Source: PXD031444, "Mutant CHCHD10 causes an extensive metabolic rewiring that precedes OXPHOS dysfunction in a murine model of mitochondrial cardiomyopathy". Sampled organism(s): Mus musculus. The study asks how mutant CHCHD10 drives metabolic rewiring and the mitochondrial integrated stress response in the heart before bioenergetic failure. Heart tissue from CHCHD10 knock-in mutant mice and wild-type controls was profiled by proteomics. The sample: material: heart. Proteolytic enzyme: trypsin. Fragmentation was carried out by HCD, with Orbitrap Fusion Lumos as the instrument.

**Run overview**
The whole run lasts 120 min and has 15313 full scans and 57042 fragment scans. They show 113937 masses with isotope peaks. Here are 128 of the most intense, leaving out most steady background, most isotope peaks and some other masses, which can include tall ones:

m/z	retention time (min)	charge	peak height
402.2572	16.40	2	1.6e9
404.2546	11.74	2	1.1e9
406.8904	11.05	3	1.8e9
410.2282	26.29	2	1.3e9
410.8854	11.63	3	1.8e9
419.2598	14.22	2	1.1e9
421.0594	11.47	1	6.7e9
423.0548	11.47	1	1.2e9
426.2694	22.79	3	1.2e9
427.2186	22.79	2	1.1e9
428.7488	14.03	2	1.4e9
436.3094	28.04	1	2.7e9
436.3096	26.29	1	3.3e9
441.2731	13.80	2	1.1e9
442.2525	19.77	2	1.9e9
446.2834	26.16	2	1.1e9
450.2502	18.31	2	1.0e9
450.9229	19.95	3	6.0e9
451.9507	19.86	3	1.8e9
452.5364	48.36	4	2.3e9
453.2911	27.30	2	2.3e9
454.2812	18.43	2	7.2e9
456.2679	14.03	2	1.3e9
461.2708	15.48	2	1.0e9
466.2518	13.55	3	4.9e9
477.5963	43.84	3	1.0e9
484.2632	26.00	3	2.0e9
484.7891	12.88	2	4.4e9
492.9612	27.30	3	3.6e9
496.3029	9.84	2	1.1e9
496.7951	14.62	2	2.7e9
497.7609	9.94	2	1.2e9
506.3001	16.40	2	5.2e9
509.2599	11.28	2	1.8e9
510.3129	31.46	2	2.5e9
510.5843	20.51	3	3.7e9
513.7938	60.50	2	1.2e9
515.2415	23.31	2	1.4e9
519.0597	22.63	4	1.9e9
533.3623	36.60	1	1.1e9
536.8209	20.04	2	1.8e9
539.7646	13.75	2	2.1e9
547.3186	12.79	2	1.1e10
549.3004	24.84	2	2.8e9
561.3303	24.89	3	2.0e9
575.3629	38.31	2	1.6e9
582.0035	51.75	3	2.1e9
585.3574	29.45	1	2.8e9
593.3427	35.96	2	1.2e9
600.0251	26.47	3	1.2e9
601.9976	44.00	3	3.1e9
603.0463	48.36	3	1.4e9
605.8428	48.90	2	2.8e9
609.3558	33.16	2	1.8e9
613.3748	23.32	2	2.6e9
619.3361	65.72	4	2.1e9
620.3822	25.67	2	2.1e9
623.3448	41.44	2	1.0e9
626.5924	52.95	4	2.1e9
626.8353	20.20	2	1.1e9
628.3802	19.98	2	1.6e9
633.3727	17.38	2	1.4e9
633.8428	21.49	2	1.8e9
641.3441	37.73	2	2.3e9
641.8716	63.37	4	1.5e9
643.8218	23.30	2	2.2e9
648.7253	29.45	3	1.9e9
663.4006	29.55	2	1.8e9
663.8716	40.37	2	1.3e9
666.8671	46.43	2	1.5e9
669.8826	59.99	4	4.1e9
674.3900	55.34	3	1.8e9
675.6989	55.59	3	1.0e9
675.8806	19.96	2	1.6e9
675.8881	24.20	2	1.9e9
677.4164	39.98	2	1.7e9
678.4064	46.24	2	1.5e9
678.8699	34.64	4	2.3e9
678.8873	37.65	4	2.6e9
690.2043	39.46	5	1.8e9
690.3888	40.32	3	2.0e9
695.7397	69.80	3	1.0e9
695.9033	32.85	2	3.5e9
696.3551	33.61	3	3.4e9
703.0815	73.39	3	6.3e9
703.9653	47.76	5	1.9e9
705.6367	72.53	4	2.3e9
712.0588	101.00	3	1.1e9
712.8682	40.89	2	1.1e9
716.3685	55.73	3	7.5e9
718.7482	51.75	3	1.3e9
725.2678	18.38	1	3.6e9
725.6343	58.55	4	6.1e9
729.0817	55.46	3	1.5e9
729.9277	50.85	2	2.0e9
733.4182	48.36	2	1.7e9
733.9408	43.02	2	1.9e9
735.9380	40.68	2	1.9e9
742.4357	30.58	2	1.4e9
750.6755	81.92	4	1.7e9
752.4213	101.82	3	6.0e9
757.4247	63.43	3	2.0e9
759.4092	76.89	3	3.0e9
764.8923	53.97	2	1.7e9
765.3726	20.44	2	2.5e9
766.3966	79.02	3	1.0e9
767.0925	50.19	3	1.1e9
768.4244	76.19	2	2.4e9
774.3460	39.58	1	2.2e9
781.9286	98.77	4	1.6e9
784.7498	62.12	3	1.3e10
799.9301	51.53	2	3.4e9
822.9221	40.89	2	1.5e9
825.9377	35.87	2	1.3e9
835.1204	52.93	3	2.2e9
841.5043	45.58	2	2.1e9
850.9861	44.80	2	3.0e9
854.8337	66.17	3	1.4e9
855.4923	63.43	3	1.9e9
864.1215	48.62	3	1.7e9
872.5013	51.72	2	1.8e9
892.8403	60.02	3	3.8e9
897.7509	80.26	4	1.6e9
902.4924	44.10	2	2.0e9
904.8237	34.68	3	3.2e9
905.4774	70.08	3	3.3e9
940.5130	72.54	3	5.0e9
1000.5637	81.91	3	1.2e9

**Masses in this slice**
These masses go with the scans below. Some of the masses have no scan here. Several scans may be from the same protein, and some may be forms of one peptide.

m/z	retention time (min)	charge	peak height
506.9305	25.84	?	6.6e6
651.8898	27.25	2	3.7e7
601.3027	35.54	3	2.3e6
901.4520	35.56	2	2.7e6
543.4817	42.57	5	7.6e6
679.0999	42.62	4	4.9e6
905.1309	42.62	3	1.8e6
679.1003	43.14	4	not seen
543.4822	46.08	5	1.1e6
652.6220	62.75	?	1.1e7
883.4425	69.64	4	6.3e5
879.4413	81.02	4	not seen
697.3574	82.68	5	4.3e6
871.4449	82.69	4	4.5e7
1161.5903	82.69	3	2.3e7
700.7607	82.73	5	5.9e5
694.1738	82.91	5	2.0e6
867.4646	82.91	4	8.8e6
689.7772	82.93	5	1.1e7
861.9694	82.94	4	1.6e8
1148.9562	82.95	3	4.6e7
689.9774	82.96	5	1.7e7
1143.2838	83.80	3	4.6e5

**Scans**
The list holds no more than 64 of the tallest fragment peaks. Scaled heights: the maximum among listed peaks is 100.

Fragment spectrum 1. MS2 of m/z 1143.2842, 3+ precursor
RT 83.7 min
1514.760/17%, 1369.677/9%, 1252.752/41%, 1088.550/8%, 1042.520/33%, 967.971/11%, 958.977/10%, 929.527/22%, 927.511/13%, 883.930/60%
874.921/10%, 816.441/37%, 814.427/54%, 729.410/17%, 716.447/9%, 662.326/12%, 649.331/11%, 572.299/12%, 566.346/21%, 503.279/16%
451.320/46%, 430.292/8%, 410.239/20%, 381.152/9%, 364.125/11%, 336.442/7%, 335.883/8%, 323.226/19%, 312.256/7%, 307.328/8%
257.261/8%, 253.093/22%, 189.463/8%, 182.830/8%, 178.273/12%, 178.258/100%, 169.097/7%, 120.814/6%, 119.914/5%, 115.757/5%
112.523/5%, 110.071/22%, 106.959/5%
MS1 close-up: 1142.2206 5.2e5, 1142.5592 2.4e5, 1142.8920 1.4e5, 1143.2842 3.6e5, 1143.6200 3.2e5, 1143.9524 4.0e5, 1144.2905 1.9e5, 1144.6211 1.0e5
Labelled peaks: y1+ = 451.320, y2+ = 566.346, y3+ = 729.410, y4+ = 816.441, y5+ = 929.527, y8+ = 1252.752, b2+ = 503.279, b5+ = 814.427, b6+ = 927.511, b12+ = 1514.760, b14++ = 883.930, b16++ = 967.971, b18++ = 1088.550, b11-NH3+ = 1369.677, b14-H2O++ = 874.921, b16-H2O++ = 958.977, internal PA = 169.097, internal HD = 253.093, internal QHD = 381.152, internal PALQ = 410.239, immonium H = 110.071
Rank 1: [TMTpro]-Q[Ammonia-loss]SPVDIDTATAQHDPALQPLLISYDK[TMTpro]
Match confidence: moderate, 70%
Could also be: none of these - very low, 30%
Source protein: Carbonic anhydrase 2 (Ca2, P00920), if the peptide is right

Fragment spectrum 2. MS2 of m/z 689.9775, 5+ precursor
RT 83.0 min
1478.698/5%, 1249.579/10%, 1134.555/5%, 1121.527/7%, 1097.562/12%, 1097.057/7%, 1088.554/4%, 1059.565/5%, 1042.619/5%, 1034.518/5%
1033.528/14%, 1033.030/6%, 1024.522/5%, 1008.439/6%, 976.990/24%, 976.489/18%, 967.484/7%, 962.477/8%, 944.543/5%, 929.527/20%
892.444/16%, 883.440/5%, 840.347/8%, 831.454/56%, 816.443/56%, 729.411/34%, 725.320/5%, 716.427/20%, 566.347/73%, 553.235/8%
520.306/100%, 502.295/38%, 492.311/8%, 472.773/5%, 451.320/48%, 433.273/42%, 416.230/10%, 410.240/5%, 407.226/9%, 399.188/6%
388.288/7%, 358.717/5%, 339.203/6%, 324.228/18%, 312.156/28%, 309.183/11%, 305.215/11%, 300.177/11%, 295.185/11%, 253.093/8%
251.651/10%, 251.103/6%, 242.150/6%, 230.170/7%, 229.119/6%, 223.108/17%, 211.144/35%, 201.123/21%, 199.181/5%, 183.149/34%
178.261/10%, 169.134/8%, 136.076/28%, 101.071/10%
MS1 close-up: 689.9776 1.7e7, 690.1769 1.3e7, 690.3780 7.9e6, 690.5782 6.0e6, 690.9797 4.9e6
Labelled peaks: y1+ = 451.320, y2+ = 566.347, y3+ = 729.411, y4+ = 816.443, y5+ = 929.527, y6+ = 1042.619, b1+ = 433.273, b2+ = 520.306, b4+ = 716.427, b5+ = 831.454, b6+ = 944.543, b7+ = 1059.565, b14++ = 892.444, b16++ = 976.489, b17++ = 1033.030, b18++ = 1097.057, b2-H2O+ = 502.295, b14-H2O++ = 883.440, b16-H2O++ = 967.484, b17-NH3++ = 1024.522, b18-NH3++ = 1088.554, a2+ = 492.311, internal PL-CO = 183.149, internal IS = 201.123, internal PL = 211.144, internal SY-CO = 223.108, internal DI = 229.119, internal LQ = 242.150, internal SY = 251.103, internal HD = 253.093, internal PVD = 312.156, internal PLL = 324.228, internal LQP = 339.203, internal SPVD = 399.188, internal PALQ = 410.240, immonium Q = 101.071, immonium Y = 136.076, intact tag = 305.215, b16++ isotope = 976.990, b17++ isotope = 1033.528, b18++ isotope = 1097.562
Rank 1: [TMTpro]-QSPVDIDTATAQHDPALQPLLISYDK[TMTpro] selected as M+1
Match confidence: very high, 98%
Could also be: -
Source protein: Carbonic anhydrase 2 (Ca2, P00920)

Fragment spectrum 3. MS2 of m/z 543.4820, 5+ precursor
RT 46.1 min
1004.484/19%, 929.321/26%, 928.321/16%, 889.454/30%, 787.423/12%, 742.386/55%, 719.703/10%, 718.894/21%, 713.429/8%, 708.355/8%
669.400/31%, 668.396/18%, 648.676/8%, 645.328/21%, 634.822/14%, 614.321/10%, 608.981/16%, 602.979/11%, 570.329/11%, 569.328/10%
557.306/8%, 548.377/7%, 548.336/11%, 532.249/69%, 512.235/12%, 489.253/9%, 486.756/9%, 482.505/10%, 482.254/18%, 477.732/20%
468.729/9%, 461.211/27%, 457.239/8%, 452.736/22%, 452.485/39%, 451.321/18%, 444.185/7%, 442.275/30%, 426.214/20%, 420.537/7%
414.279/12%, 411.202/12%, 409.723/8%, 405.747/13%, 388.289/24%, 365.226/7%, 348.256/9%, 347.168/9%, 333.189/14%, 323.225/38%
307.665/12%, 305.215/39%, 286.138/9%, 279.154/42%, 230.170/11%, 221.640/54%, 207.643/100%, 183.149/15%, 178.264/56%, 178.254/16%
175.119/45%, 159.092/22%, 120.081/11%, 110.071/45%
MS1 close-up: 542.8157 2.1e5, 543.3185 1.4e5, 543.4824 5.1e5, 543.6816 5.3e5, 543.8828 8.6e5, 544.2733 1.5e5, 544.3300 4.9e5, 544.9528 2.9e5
Labelled peaks: y1+ = 175.119, y3+ = 347.168, y4+ = 461.211, y5+ = 532.249, y6+ = 645.328, y7+ = 742.386, y8+ = 889.454, y9+ = 1004.484, y10++ = 718.894, y11++ = 787.423, y16+++ = 719.703, b1+ = 442.275, b1++ = 221.640, b2+ = 557.306, b2++ = 279.154, b3+ = 614.321, b3++ = 307.665, b6++ = 477.732, b10+++ = 608.981, y4-NH3+ = 444.185, b6-H2O++ = 468.729, a1+ = 414.279, internal K[TMTpro]D = 548.336, immonium H = 110.071, immonium F = 120.081, immonium W = 159.092, intact tag = 305.215
Rank 1: [TMTpro]-HN[Deamidated]GPENWHK[TMTpro]DFPIANGDR
Match confidence: very high, 99%
Could also be: -
Source protein: Carbonic anhydrase 2 (Ca2, P00920)

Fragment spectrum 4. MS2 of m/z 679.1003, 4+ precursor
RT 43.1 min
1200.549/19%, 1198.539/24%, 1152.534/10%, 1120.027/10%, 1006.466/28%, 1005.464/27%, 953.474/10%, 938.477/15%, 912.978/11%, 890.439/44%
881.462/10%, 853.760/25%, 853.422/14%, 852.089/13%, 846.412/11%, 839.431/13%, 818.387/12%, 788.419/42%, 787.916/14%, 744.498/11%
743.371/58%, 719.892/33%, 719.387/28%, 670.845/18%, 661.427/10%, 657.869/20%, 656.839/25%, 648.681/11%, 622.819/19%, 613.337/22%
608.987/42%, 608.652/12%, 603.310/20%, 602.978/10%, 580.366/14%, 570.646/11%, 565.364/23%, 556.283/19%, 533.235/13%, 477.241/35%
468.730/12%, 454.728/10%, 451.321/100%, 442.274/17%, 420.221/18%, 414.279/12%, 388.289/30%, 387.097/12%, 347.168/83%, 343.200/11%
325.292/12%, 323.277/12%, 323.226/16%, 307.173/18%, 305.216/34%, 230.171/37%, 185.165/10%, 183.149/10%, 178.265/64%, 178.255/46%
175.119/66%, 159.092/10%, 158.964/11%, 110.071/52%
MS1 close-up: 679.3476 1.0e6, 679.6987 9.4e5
Same neutral mass as scan 3, at another charge, but 3 min earlier. A modification may sit on another residue here, which would move the fragments between the two sites. The peaks in common include that scan's b1+, y1+ and y3+.
Labelled peaks: y1+ = 175.119, y3+ = 347.168, y5+ = 533.235, y7+ = 743.371, y8+ = 890.439, y9+ = 1005.464, y10++ = 719.387, y11++ = 787.916, b1+ = 442.274, b3+ = 613.337, b3++ = 307.173, b5+ = 839.431, b5++ = 420.221, b6+ = 953.474, b6++ = 477.241, b10+++ = 608.652, b6-NH3++ = 468.730, a1+ = 414.279, immonium H = 110.071, immonium W = 159.092, intact tag = 305.216, y10++ isotope = 719.892, y9+ isotope = 1006.466
Rank 1: [TMTpro]-HNGPENWHK[TMTpro]DFPIAN[Deamidated]GDR
Match confidence: very high, 98%
Could also be: -
Source protein: Carbonic anhydrase 2 (Ca2, P00920)

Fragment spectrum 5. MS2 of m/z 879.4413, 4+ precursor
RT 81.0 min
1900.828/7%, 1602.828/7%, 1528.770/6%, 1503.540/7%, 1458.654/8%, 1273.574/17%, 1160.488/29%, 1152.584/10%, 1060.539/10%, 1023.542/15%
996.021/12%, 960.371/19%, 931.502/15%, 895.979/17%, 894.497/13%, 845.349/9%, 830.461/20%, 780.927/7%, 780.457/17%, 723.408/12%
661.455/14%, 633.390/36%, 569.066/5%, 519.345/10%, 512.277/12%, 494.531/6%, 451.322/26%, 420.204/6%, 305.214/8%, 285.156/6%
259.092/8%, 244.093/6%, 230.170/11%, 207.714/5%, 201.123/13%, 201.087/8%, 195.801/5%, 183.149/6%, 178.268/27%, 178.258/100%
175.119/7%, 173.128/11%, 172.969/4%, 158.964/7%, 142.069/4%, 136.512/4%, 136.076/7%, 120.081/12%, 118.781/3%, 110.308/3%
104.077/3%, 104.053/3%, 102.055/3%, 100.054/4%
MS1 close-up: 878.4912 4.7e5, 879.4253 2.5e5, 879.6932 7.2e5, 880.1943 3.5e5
Labelled peaks: y1+ = 451.322, y3+ = 661.455, y9++ = 723.408, y10++ = 780.927, y11++ = 830.461, y12++ = 895.979, y13++ = 931.502, y14++ = 996.021, y15++ = 1060.539, b2+ = 519.345, b3+ = 633.390, b4+ = 780.457, b5+ = 894.497, b6+ = 1023.542, b7+ = 1152.584, internal GDA = 244.093, immonium E = 102.055, immonium M = 104.053, immonium F = 120.081, intact tag = 305.214
Rank 1: [TMTpro]-TLNFNEEGDAEEAMVDNW[Dioxidation]RPAQPLK[TMTpro]
Match confidence: moderate, 80%
Could also be: none of these - very low, 20%
Source protein: Carbonic anhydrase 2 (Ca2, P00920), if the peptide is right

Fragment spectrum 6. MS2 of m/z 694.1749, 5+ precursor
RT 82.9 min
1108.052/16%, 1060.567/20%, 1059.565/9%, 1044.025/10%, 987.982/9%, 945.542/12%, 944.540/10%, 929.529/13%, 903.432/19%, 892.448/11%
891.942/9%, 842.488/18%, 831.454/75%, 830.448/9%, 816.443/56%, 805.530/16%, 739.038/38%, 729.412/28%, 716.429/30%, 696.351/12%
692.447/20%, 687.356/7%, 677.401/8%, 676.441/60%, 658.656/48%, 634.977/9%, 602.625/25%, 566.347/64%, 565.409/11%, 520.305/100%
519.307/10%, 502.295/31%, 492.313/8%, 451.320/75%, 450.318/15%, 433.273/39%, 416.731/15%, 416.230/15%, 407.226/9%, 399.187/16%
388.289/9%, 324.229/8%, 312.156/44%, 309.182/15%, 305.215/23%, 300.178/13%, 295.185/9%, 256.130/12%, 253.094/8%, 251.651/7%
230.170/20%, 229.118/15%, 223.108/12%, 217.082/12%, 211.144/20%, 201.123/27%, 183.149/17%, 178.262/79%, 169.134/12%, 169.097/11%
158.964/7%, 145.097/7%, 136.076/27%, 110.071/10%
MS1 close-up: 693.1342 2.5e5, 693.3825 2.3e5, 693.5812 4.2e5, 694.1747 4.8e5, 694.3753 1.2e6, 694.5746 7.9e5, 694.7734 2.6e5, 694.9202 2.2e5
Labelled peaks: y1+ = 451.320, y2+ = 566.347, y3+ = 729.412, y4+ = 816.443, y5+ = 929.529, b1+ = 433.273, b2+ = 520.305, b4+ = 716.429, b5+ = 831.454, b6+ = 944.540, b7+ = 1059.565, b14++ = 903.432, b17++ = 1044.025, b18++ = 1108.052, b2-H2O+ = 502.295, a2+ = 492.313, internal PA = 169.097, internal PL-CO = 183.149, internal IS = 201.123, internal PL = 211.144, internal DT = 217.082, internal DI = 229.118, internal PVD = 312.156, internal PLL = 324.229, internal SPVD = 399.187, immonium H = 110.071, immonium Y = 136.076, intact tag = 305.215
Rank 1: [TMTpro]-QSPVDIDTATAQHDPALQPLLISYDK[TMTpro] + a sodium ion in place of a proton (+21.982 Da) (site open)
Match confidence: high, 90%
Could also be: -
Source protein: Carbonic anhydrase 2 (Ca2, P00920)

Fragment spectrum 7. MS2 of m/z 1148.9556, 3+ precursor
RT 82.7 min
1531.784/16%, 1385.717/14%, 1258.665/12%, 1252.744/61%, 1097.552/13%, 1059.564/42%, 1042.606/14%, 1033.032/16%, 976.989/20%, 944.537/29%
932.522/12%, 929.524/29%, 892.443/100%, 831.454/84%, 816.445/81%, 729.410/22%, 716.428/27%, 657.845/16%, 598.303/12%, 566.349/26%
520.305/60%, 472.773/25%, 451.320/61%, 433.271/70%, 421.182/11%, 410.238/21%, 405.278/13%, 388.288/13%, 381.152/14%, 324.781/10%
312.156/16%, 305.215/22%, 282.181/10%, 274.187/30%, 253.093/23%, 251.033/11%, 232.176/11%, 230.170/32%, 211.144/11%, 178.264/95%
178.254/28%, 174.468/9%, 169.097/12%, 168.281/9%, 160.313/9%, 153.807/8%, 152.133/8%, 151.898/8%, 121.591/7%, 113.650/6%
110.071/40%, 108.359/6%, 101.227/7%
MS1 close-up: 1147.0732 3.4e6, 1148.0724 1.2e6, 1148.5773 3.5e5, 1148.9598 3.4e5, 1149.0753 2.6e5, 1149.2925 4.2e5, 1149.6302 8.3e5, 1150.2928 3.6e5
Against scan 6, this peptide measures about 21.99 Da lighter. Shared peaks include that scan's b5+, b6+, b7+, y1+, y2+, y3+, y4+ and y5+. Moved by the same mass, divided by the ion's charge: that scan's b14++ to 892.443, b17++ to 1033.032.
Labelled peaks: y1+ = 451.320, y2+ = 566.349, y3+ = 729.410, y4+ = 816.445, y5+ = 929.524, y6+ = 1042.606, y8+ = 1252.744, b1+ = 433.271, b2+ = 520.305, b4+ = 716.428, b5+ = 831.454, b6+ = 944.537, b7+ = 1059.564, b12+ = 1531.784, b14++ = 892.443, b17++ = 1033.032, b21++ = 1258.665, b11-H2O+ = 1385.717, a1+ = 405.278, internal PA = 169.097, internal PL = 211.144, internal HD = 253.093, internal PAL = 282.181, internal PVD = 312.156, internal QHD = 381.152, internal PALQ = 410.238, internal HDPA = 421.182, immonium H = 110.071, intact tag = 305.215
Rank 1: [TMTpro]-QSPVDIDTATAQHDPALQPLLISYDK[TMTpro]
Match confidence: very high, 99%
Could also be: -
Source protein: Carbonic anhydrase 2 (Ca2, P00920)

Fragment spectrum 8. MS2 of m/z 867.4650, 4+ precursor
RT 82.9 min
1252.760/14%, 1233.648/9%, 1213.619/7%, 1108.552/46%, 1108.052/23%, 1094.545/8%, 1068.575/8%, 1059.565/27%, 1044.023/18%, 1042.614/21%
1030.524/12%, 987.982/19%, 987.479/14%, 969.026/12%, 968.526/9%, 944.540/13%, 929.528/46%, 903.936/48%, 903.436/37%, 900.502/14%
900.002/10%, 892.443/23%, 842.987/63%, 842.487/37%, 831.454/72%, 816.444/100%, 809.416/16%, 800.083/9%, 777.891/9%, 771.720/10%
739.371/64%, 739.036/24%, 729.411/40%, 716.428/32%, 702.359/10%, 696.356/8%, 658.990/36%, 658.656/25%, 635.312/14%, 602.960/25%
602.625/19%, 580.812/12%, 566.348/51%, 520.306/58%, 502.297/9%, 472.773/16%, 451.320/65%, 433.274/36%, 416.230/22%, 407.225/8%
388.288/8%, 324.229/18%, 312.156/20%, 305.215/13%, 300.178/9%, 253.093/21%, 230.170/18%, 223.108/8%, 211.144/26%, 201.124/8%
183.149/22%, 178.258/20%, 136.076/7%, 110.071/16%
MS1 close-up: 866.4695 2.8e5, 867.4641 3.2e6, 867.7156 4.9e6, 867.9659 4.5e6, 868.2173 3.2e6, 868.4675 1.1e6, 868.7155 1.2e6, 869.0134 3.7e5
The same neutral mass as scan 6, at another charge and at about the same time. Shared peaks include scan 6's b14++, b17++, b18++, y1+, y2+, y3+, y4+ and y5+.
Labelled peaks: y1+ = 451.320, y2+ = 566.348, y3+ = 729.411, y4+ = 816.444, y5+ = 929.528, y6+ = 1042.614, y8+ = 1252.760, y13++ = 900.002, y14++ = 968.526, b1+ = 433.274, b2+ = 520.306, b4+ = 716.428, b5+ = 831.454, b6+ = 944.540, b7+ = 1059.565, b14++ = 903.436, b16++ = 987.479, b17++ = 1044.023, b18++ = 1108.052, b2-H2O+ = 502.297, internal PL-CO = 183.149, internal IS = 201.124, internal PL = 211.144, internal PVD = 312.156, internal PLL = 324.229, immonium H = 110.071, immonium Y = 136.076, intact tag = 305.215, y13++ isotope = 900.502, b14++ isotope = 903.936, y14++ isotope = 969.026, b16++ isotope = 987.982, b18++ isotope = 1108.552
Rank 1: [TMTpro]-QSPVDIDTATAQHDPALQPLLISYDK[TMTpro] and a sodium ion in place of a proton (+21.982 Da), position not fixed by the fragments
Match confidence: high, 90%
Could also be: -
Source protein: Carbonic anhydrase 2 (Ca2, P00920)

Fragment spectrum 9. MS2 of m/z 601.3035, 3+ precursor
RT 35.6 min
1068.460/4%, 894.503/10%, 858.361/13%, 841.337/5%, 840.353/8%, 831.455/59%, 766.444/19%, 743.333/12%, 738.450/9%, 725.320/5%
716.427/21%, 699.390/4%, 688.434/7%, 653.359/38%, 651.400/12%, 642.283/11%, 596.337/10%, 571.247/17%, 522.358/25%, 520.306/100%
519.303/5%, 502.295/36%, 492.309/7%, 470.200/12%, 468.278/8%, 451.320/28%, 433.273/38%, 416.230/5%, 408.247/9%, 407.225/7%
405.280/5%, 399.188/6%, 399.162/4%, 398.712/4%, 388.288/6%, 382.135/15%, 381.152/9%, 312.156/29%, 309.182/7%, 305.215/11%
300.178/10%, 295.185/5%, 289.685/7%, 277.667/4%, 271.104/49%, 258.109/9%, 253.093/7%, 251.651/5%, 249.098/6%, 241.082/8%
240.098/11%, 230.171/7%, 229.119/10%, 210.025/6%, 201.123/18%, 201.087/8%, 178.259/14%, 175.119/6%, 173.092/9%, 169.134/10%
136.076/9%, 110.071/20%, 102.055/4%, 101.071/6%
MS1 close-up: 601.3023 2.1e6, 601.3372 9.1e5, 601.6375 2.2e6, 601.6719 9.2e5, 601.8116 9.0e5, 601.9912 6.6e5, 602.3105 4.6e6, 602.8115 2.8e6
Relative to scan 7, the neutral mass is about 1642.96 Da lighter. Shared peaks include scan 7's b1+, b2+, b4+ and b5+.
Labelled peaks: y2+ = 271.104, y3+ = 399.162, y4+ = 470.200, y5+ = 571.247, y6+ = 642.283, y7+ = 743.333, y8+ = 858.361, b1+ = 433.273, b2+ = 520.306, b4+ = 716.427, b5+ = 831.455, y2-H2O+ = 253.093, y3-H2O+ = 381.152, y3-NH3+ = 382.135, y7-H2O+ = 725.320, y8-H2O+ = 840.353, y8-NH3+ = 841.337, y10-H2O+ = 1068.460, b2-H2O+ = 502.295, a1+ = 405.280, a2+ = 492.309, a4+ = 688.434, internal TA = 173.092, internal DI-CO = 201.123, internal DI = 229.119, internal PVD = 312.156, internal SPVD = 399.188, immonium Q = 101.071, immonium H = 110.071, intact tag = 305.215
Rank 1: [TMTpro]-QSPVDIDTATAQHD
Match confidence: very high, 99%
Could also be: -
Source protein: Carbonic anhydrase 2 (Ca2, P00920)

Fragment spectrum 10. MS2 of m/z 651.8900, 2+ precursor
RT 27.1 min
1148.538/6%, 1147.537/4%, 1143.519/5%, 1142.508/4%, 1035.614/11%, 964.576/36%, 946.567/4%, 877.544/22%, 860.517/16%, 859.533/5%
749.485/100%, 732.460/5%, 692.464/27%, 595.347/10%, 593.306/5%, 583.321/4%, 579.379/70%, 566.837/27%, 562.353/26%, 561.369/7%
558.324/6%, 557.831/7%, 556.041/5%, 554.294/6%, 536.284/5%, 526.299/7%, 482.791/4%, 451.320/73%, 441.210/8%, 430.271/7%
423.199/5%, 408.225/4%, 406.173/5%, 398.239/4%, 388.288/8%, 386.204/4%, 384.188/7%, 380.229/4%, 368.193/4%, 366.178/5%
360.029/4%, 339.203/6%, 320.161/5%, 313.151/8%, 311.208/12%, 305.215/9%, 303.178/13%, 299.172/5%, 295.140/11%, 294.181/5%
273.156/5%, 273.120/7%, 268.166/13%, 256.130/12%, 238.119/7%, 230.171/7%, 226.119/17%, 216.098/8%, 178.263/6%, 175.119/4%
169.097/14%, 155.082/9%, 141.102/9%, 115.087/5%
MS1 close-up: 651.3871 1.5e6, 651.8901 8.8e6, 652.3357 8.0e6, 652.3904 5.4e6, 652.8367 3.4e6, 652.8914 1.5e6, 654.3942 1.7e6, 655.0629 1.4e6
Labelled peaks: y1+ = 451.320, y2+ = 579.379, y3+ = 692.464, y4+ = 749.485, y5+ = 877.544, y6+ = 964.576, y6++ = 482.791, y7+ = 1035.614, y8++ = 566.837, y9++ = 595.347, b3+ = 268.166, b4+ = 339.203, b6+ = 554.294, y2-H2O+ = 561.369, y2-NH3+ = 562.353, y4-NH3+ = 732.460, y5-NH3+ = 860.517, y6-H2O+ = 946.567, y8-H2O++ = 557.831, y8-NH3++ = 558.324, b5-H2O+ = 408.225, b6-H2O+ = 536.284, b7-H2O+ = 593.306, a4+ = 311.208, a6+ = 526.299, internal PA-CO = 141.102, internal GP = 155.082, internal PA = 169.097, internal SQ = 216.098, internal GPA = 226.119, internal PAS-H2O = 238.119, internal PAS = 256.130, internal SQG = 273.120, internal QGL = 299.172, internal GPAS = 313.151, internal PASQ = 384.188, internal SQGL = 386.204, internal PASQG = 441.210, intact tag = 305.215
Rank 1: IGPASQGLQK[TMTpro]
Match confidence: very high, 99%
Could also be: -
Source protein: Carbonic anhydrase 2 (Ca2, P00920)

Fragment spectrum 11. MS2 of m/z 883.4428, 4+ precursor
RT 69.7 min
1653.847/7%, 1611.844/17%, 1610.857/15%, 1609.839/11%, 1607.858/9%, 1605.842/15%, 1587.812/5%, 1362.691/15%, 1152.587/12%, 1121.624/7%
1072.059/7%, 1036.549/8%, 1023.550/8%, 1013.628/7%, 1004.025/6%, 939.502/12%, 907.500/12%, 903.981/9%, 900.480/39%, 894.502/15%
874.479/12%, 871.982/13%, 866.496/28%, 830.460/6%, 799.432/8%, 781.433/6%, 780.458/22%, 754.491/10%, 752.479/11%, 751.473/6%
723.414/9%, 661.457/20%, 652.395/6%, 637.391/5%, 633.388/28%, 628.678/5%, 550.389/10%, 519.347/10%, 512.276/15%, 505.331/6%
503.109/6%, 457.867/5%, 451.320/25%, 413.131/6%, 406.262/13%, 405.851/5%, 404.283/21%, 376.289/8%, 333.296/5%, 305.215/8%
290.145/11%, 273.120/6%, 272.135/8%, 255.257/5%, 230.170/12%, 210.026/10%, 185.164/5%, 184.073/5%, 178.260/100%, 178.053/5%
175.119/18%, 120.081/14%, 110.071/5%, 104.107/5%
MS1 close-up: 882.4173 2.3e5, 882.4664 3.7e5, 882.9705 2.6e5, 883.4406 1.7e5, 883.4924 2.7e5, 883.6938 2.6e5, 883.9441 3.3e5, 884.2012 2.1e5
Labelled peaks: y1+ = 451.320, y3+ = 661.457, y9++ = 723.414, y11++ = 830.460, y12++ = 903.981, y13++ = 939.502, y14++ = 1004.025, b1+ = 406.262, b2+ = 519.347, b3+ = 633.388, b4+ = 780.458, b5+ = 894.502, b6+ = 1023.550, b7+ = 1152.587, y12-CH4SO++ = 871.982, y13-CH4SO++ = 907.500, immonium F = 120.081, intact tag = 305.215
Rank 1: [TMTpro]-TLNFNEEGDAEEAM[Oxidation]VDNW[Dioxidation]RPAQPLK[TMTpro]
Match confidence: moderate, 80%
Could also be: none of these - very low, 20%
Source protein: Carbonic anhydrase 2 (Ca2, P00920), if the peptide is right

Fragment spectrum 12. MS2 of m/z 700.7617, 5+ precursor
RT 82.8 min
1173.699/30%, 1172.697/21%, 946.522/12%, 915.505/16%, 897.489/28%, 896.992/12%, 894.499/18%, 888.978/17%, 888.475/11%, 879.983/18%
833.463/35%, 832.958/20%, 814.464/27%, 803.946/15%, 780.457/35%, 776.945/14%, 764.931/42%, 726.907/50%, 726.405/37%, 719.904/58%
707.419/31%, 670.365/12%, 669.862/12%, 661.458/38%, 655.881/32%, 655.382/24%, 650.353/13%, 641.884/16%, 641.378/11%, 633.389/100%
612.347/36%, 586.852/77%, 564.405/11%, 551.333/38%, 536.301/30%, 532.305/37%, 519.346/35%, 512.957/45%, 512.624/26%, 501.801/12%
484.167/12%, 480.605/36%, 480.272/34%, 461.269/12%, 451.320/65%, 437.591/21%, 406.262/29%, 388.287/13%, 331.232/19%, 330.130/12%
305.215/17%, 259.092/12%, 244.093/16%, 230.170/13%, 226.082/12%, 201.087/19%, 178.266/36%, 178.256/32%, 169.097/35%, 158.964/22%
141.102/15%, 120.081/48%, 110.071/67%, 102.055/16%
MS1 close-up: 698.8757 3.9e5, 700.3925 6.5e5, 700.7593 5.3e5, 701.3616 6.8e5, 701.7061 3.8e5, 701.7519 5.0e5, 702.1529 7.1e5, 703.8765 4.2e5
Labelled peaks: y1+ = 451.320, y2+ = 564.405, y3+ = 661.458, y3++ = 331.232, y9++ = 707.419, y10++ = 764.931, y11++ = 814.464, b1+ = 406.262, b2+ = 519.346, b3+ = 633.389, b4+ = 780.457, b5+ = 894.499, y8-NH3++ = 641.884, internal GDA = 244.093, internal AEE = 330.130, immonium E = 102.055, immonium F = 120.081, intact tag = 305.215
Rank 1: [TMTpro]-TLNFNEEGDAEEAM[Oxidation]VDNWRPAQPLK[TMTpro] selected as M+1
Match confidence: high, 90%
Could also be: -
Source protein: Carbonic anhydrase 2 (Ca2, P00920)

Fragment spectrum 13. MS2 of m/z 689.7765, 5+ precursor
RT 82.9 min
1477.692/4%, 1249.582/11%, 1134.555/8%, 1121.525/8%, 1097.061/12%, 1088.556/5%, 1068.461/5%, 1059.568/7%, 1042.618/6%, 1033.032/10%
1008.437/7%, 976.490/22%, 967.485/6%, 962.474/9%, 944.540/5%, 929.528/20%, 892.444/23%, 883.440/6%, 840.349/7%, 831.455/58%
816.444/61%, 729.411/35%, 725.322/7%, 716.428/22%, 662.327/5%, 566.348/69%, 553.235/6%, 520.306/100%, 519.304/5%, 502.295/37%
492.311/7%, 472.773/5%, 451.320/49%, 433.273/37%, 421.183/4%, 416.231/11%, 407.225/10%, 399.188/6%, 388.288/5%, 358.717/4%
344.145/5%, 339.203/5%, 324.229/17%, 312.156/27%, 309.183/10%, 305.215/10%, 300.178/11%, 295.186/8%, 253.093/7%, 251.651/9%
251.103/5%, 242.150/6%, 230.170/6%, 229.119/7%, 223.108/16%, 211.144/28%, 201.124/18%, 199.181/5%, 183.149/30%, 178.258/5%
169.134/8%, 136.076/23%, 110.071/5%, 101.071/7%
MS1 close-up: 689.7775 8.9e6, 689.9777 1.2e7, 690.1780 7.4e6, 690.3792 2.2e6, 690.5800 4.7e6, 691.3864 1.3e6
The same neutral mass as scan 7, in a different charge state and at about the same time. Shared peaks include that scan's b14++, b17++, y1+, y2+, y3+, y4+, y5+ and y6+.
Labelled peaks: y1+ = 451.320, y2+ = 566.348, y3+ = 729.411, y4+ = 816.444, y5+ = 929.528, y6+ = 1042.618, b1+ = 433.273, b2+ = 520.306, b4+ = 716.428, b5+ = 831.455, b6+ = 944.540, b7+ = 1059.568, b14++ = 892.444, b16++ = 976.490, b17++ = 1033.032, b18++ = 1097.061, b2-H2O+ = 502.295, b14-H2O++ = 883.440, b16-H2O++ = 967.485, b18-NH3++ = 1088.556, a2+ = 492.311, internal PL-CO = 183.149, internal IS = 201.124, internal PL = 211.144, internal SY-CO = 223.108, internal DI = 229.119, internal LQ = 242.150, internal SY = 251.103, internal HD = 253.093, internal PVD = 312.156, internal PLL = 324.229, internal LQP = 339.203, internal DID = 344.145, internal SPVD = 399.188, internal HDPA = 421.183, immonium Q = 101.071, immonium H = 110.071, immonium Y = 136.076, intact tag = 305.215
Rank 1: [TMTpro]-QSPVDIDTATAQHDPALQPLLISYDK[TMTpro]
Match confidence: very high, 99%
Could also be: -
Source protein: Carbonic anhydrase 2 (Ca2, P00920)

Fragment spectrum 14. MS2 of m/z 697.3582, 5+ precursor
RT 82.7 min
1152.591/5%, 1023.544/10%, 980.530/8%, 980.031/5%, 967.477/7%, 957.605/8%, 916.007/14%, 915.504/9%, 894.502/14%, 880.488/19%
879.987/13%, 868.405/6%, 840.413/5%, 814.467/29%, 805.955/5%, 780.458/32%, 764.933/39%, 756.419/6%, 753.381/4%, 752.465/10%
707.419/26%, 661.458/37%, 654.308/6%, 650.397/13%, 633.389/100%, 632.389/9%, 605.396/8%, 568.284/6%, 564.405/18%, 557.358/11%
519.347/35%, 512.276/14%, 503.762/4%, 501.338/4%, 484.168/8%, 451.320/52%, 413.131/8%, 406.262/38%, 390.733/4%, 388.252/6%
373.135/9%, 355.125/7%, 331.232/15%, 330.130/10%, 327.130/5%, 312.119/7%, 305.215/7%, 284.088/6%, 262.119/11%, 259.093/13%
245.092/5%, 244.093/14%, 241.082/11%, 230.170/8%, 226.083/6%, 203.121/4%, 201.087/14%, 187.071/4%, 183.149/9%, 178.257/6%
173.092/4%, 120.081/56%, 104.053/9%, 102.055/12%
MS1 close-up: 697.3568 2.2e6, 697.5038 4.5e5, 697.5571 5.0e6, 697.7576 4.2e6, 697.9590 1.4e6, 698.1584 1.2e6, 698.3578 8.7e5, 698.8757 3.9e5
Labelled peaks: y1+ = 451.320, y2+ = 564.405, y3+ = 661.458, y3++ = 331.232, y6+ = 957.605, y7++ = 557.358, y8++ = 650.397, y9++ = 707.419, y10++ = 764.933, y11++ = 814.467, y12++ = 879.987, y13++ = 915.504, y14++ = 980.031, b1+ = 406.262, b2+ = 519.347, b3+ = 633.389, b4+ = 780.458, b5+ = 894.502, b6+ = 1023.544, b7+ = 1152.591, y10-NH3++ = 756.419, y11-NH3++ = 805.955, b2-H2O+ = 501.338, a3+ = 605.396, a4+ = 752.465, internal AE-CO = 173.092, internal EG = 187.071, internal AE = 201.087, internal NE-H2O = 226.083, internal EE-H2O = 241.082, internal NE = 244.093, internal EE = 259.093, internal NF = 262.119, internal AEE-H2O = 312.119, internal AEE = 330.130, internal NEE-H2O = 355.125, internal NEE = 373.135, immonium E = 102.055, immonium M = 104.053, immonium F = 120.081, intact tag = 305.215, y12++ isotope = 880.488, y13++ isotope = 916.007, y14++ isotope = 980.530
Rank 1: [TMTpro]-TLNFNEEGDAEEAMVDNWRPAQPLK[TMTpro]
Match confidence: very high, 99%
Could also be: -
Source protein: Carbonic anhydrase 2 (Ca2, P00920)

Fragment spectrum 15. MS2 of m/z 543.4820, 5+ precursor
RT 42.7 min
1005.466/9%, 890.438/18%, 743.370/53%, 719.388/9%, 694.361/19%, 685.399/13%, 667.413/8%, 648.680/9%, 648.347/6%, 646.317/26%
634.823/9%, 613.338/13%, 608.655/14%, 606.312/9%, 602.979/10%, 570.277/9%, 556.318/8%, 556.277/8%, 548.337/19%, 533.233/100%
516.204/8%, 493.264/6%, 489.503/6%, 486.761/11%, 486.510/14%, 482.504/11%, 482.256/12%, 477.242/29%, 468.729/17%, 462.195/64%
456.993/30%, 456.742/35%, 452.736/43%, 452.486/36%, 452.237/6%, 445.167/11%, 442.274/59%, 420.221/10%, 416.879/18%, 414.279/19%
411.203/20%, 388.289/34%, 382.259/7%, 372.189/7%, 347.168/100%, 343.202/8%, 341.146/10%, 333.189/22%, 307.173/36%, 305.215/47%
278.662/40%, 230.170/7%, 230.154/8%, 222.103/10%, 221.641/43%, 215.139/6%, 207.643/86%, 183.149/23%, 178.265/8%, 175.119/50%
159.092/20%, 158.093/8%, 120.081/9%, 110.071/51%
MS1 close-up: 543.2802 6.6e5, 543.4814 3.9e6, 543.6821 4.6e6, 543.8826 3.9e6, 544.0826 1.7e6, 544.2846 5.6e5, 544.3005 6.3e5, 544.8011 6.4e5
The same precursor as scan 3, but 3 min earlier. A modification may sit on another residue here, which would move the fragments between the two sites. Recurring here: that scan's b1+, b1++, y1+ and y3+.
Labelled peaks: y1+ = 175.119, y3+ = 347.168, y4+ = 462.195, y5+ = 533.233, y6+ = 646.317, y7+ = 743.370, y7++ = 372.189, y8+ = 890.438, y9+ = 1005.466, y10++ = 719.388, b1+ = 442.274, b1++ = 221.641, b2+ = 556.318, b2++ = 278.662, b3+ = 613.338, b3++ = 307.173, b5++ = 420.221, b6++ = 477.242, b7++ = 570.277, b10+++ = 608.655, y1-NH3+ = 158.093, y4-NH3+ = 445.167, y5-NH3+ = 516.204, b6-NH3++ = 468.729, a1+ = 414.279, internal PEN = 341.146, internal K[TMTpro]D = 548.337, internal HK[TMTpro]D = 685.399, immonium H = 110.071, immonium F = 120.081, immonium W = 159.092, intact tag = 305.215
Rank 1: [TMTpro]-HNGPENWHK[TMTpro]DFPIAN[Deamidated]GDR
Match confidence: very high, 99%
Could also be: -
Source protein: Carbonic anhydrase 2 (Ca2, P00920)

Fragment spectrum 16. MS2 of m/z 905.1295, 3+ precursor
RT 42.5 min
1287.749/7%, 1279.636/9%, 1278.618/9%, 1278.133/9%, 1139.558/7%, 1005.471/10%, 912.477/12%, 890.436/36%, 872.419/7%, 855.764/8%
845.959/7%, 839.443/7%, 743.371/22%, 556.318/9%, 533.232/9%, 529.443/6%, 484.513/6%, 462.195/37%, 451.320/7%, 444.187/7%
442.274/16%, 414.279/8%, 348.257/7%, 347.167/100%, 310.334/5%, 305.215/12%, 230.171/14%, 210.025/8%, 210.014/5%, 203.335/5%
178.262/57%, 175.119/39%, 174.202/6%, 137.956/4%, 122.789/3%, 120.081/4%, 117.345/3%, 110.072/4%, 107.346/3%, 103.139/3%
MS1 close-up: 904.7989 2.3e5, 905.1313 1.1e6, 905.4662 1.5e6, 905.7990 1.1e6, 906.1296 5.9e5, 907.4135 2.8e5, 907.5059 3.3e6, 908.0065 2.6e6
Same neutral mass as scan 4, in a different charge state. Shared peaks include scan 4's b1+, b5+, y1+, y3+, y5+, y7+, y8+ and y9+.
Labelled peaks: y1+ = 175.119, y3+ = 347.167, y4+ = 462.195, y5+ = 533.232, y7+ = 743.371, y8+ = 890.436, y9+ = 1005.471, b1+ = 442.274, b2+ = 556.318, b5+ = 839.443, b7+ = 1139.558, b10++ = 912.477, y4-H2O+ = 444.187, b9-H2O++ = 845.959, a1+ = 414.279, immonium H = 110.072, immonium F = 120.081, intact tag = 305.215
Rank 1: [TMTpro]-HNGPENWHK[TMTpro]DFPIAN[Deamidated]GDR
Match confidence: very high, 98%
Could also be: -
Source protein: Carbonic anhydrase 2 (Ca2, P00920)

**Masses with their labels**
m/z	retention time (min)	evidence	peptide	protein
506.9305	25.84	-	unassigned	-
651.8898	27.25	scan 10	IGPASQGLQK[TMTpro]	Ca2
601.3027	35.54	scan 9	[TMTpro]-QSPVDIDTATAQHD	Ca2
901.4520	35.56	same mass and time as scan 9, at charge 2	[TMTpro]-QSPVDIDTATAQHD	Ca2
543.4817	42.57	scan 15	[TMTpro]-HNGPENWHK[TMTpro]DFPIAN[Deamidated]GDR	Ca2
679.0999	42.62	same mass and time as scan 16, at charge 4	[TMTpro]-HNGPENWHK[TMTpro]DFPIAN[Deamidated]GDR	Ca2
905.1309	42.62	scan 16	[TMTpro]-HNGPENWHK[TMTpro]DFPIAN[Deamidated]GDR	Ca2
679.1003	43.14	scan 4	[TMTpro]-HNGPENWHK[TMTpro]DFPIAN[Deamidated]GDR	Ca2
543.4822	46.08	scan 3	[TMTpro]-HN[Deamidated]GPENWHK[TMTpro]DFPIANGDR	Ca2
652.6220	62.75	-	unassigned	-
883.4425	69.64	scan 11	[TMTpro]-TLNFNEEGDAEEAM[Oxidation]VDNW[Dioxidation]RPAQPLK[TMTpro] (uncertain)	Ca2, if the peptide is right
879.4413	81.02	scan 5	[TMTpro]-TLNFNEEGDAEEAMVDNW[Dioxidation]RPAQPLK[TMTpro] (uncertain)	Ca2, if the peptide is right
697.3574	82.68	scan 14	[TMTpro]-TLNFNEEGDAEEAMVDNWRPAQPLK[TMTpro]	Ca2
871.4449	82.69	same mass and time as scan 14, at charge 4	[TMTpro]-TLNFNEEGDAEEAMVDNWRPAQPLK[TMTpro]	Ca2
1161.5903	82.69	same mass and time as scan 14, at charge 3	[TMTpro]-TLNFNEEGDAEEAMVDNWRPAQPLK[TMTpro]	Ca2
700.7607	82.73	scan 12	[TMTpro]-TLNFNEEGDAEEAM[Oxidation]VDNWRPAQPLK[TMTpro] selected as M+1	Ca2
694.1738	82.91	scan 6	[TMTpro]-QSPVDIDTATAQHDPALQPLLISYDK[TMTpro], carrying a sodium ion in place of a proton (+21.982 Da) at an undetermined site	Ca2
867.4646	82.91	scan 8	[TMTpro]-QSPVDIDTATAQHDPALQPLLISYDK[TMTpro] and a sodium ion in place of a proton (+21.982 Da), position not fixed by the fragments	Ca2
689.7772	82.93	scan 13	[TMTpro]-QSPVDIDTATAQHDPALQPLLISYDK[TMTpro]	Ca2
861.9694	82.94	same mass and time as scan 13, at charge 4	[TMTpro]-QSPVDIDTATAQHDPALQPLLISYDK[TMTpro]	Ca2
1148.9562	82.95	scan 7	[TMTpro]-QSPVDIDTATAQHDPALQPLLISYDK[TMTpro]	Ca2
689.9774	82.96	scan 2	[TMTpro]-QSPVDIDTATAQHDPALQPLLISYDK[TMTpro] selected as M+1	Ca2
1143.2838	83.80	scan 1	[TMTpro]-Q[Ammonia-loss]SPVDIDTATAQHDPALQPLLISYDK[TMTpro] (uncertain)	Ca2, if the peptide is right

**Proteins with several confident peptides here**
- Scans 2, 3, 4, 6, 7, 8, 9, 10, 12, 13, 14, 15 and 16: 5 peptides of Carbonic anhydrase 2 (Ca2, P00920). These scans cover residues 10-53, 149-158 and 227-251 of its 260 residues. Scans 1, 5 and 11 may belong here too.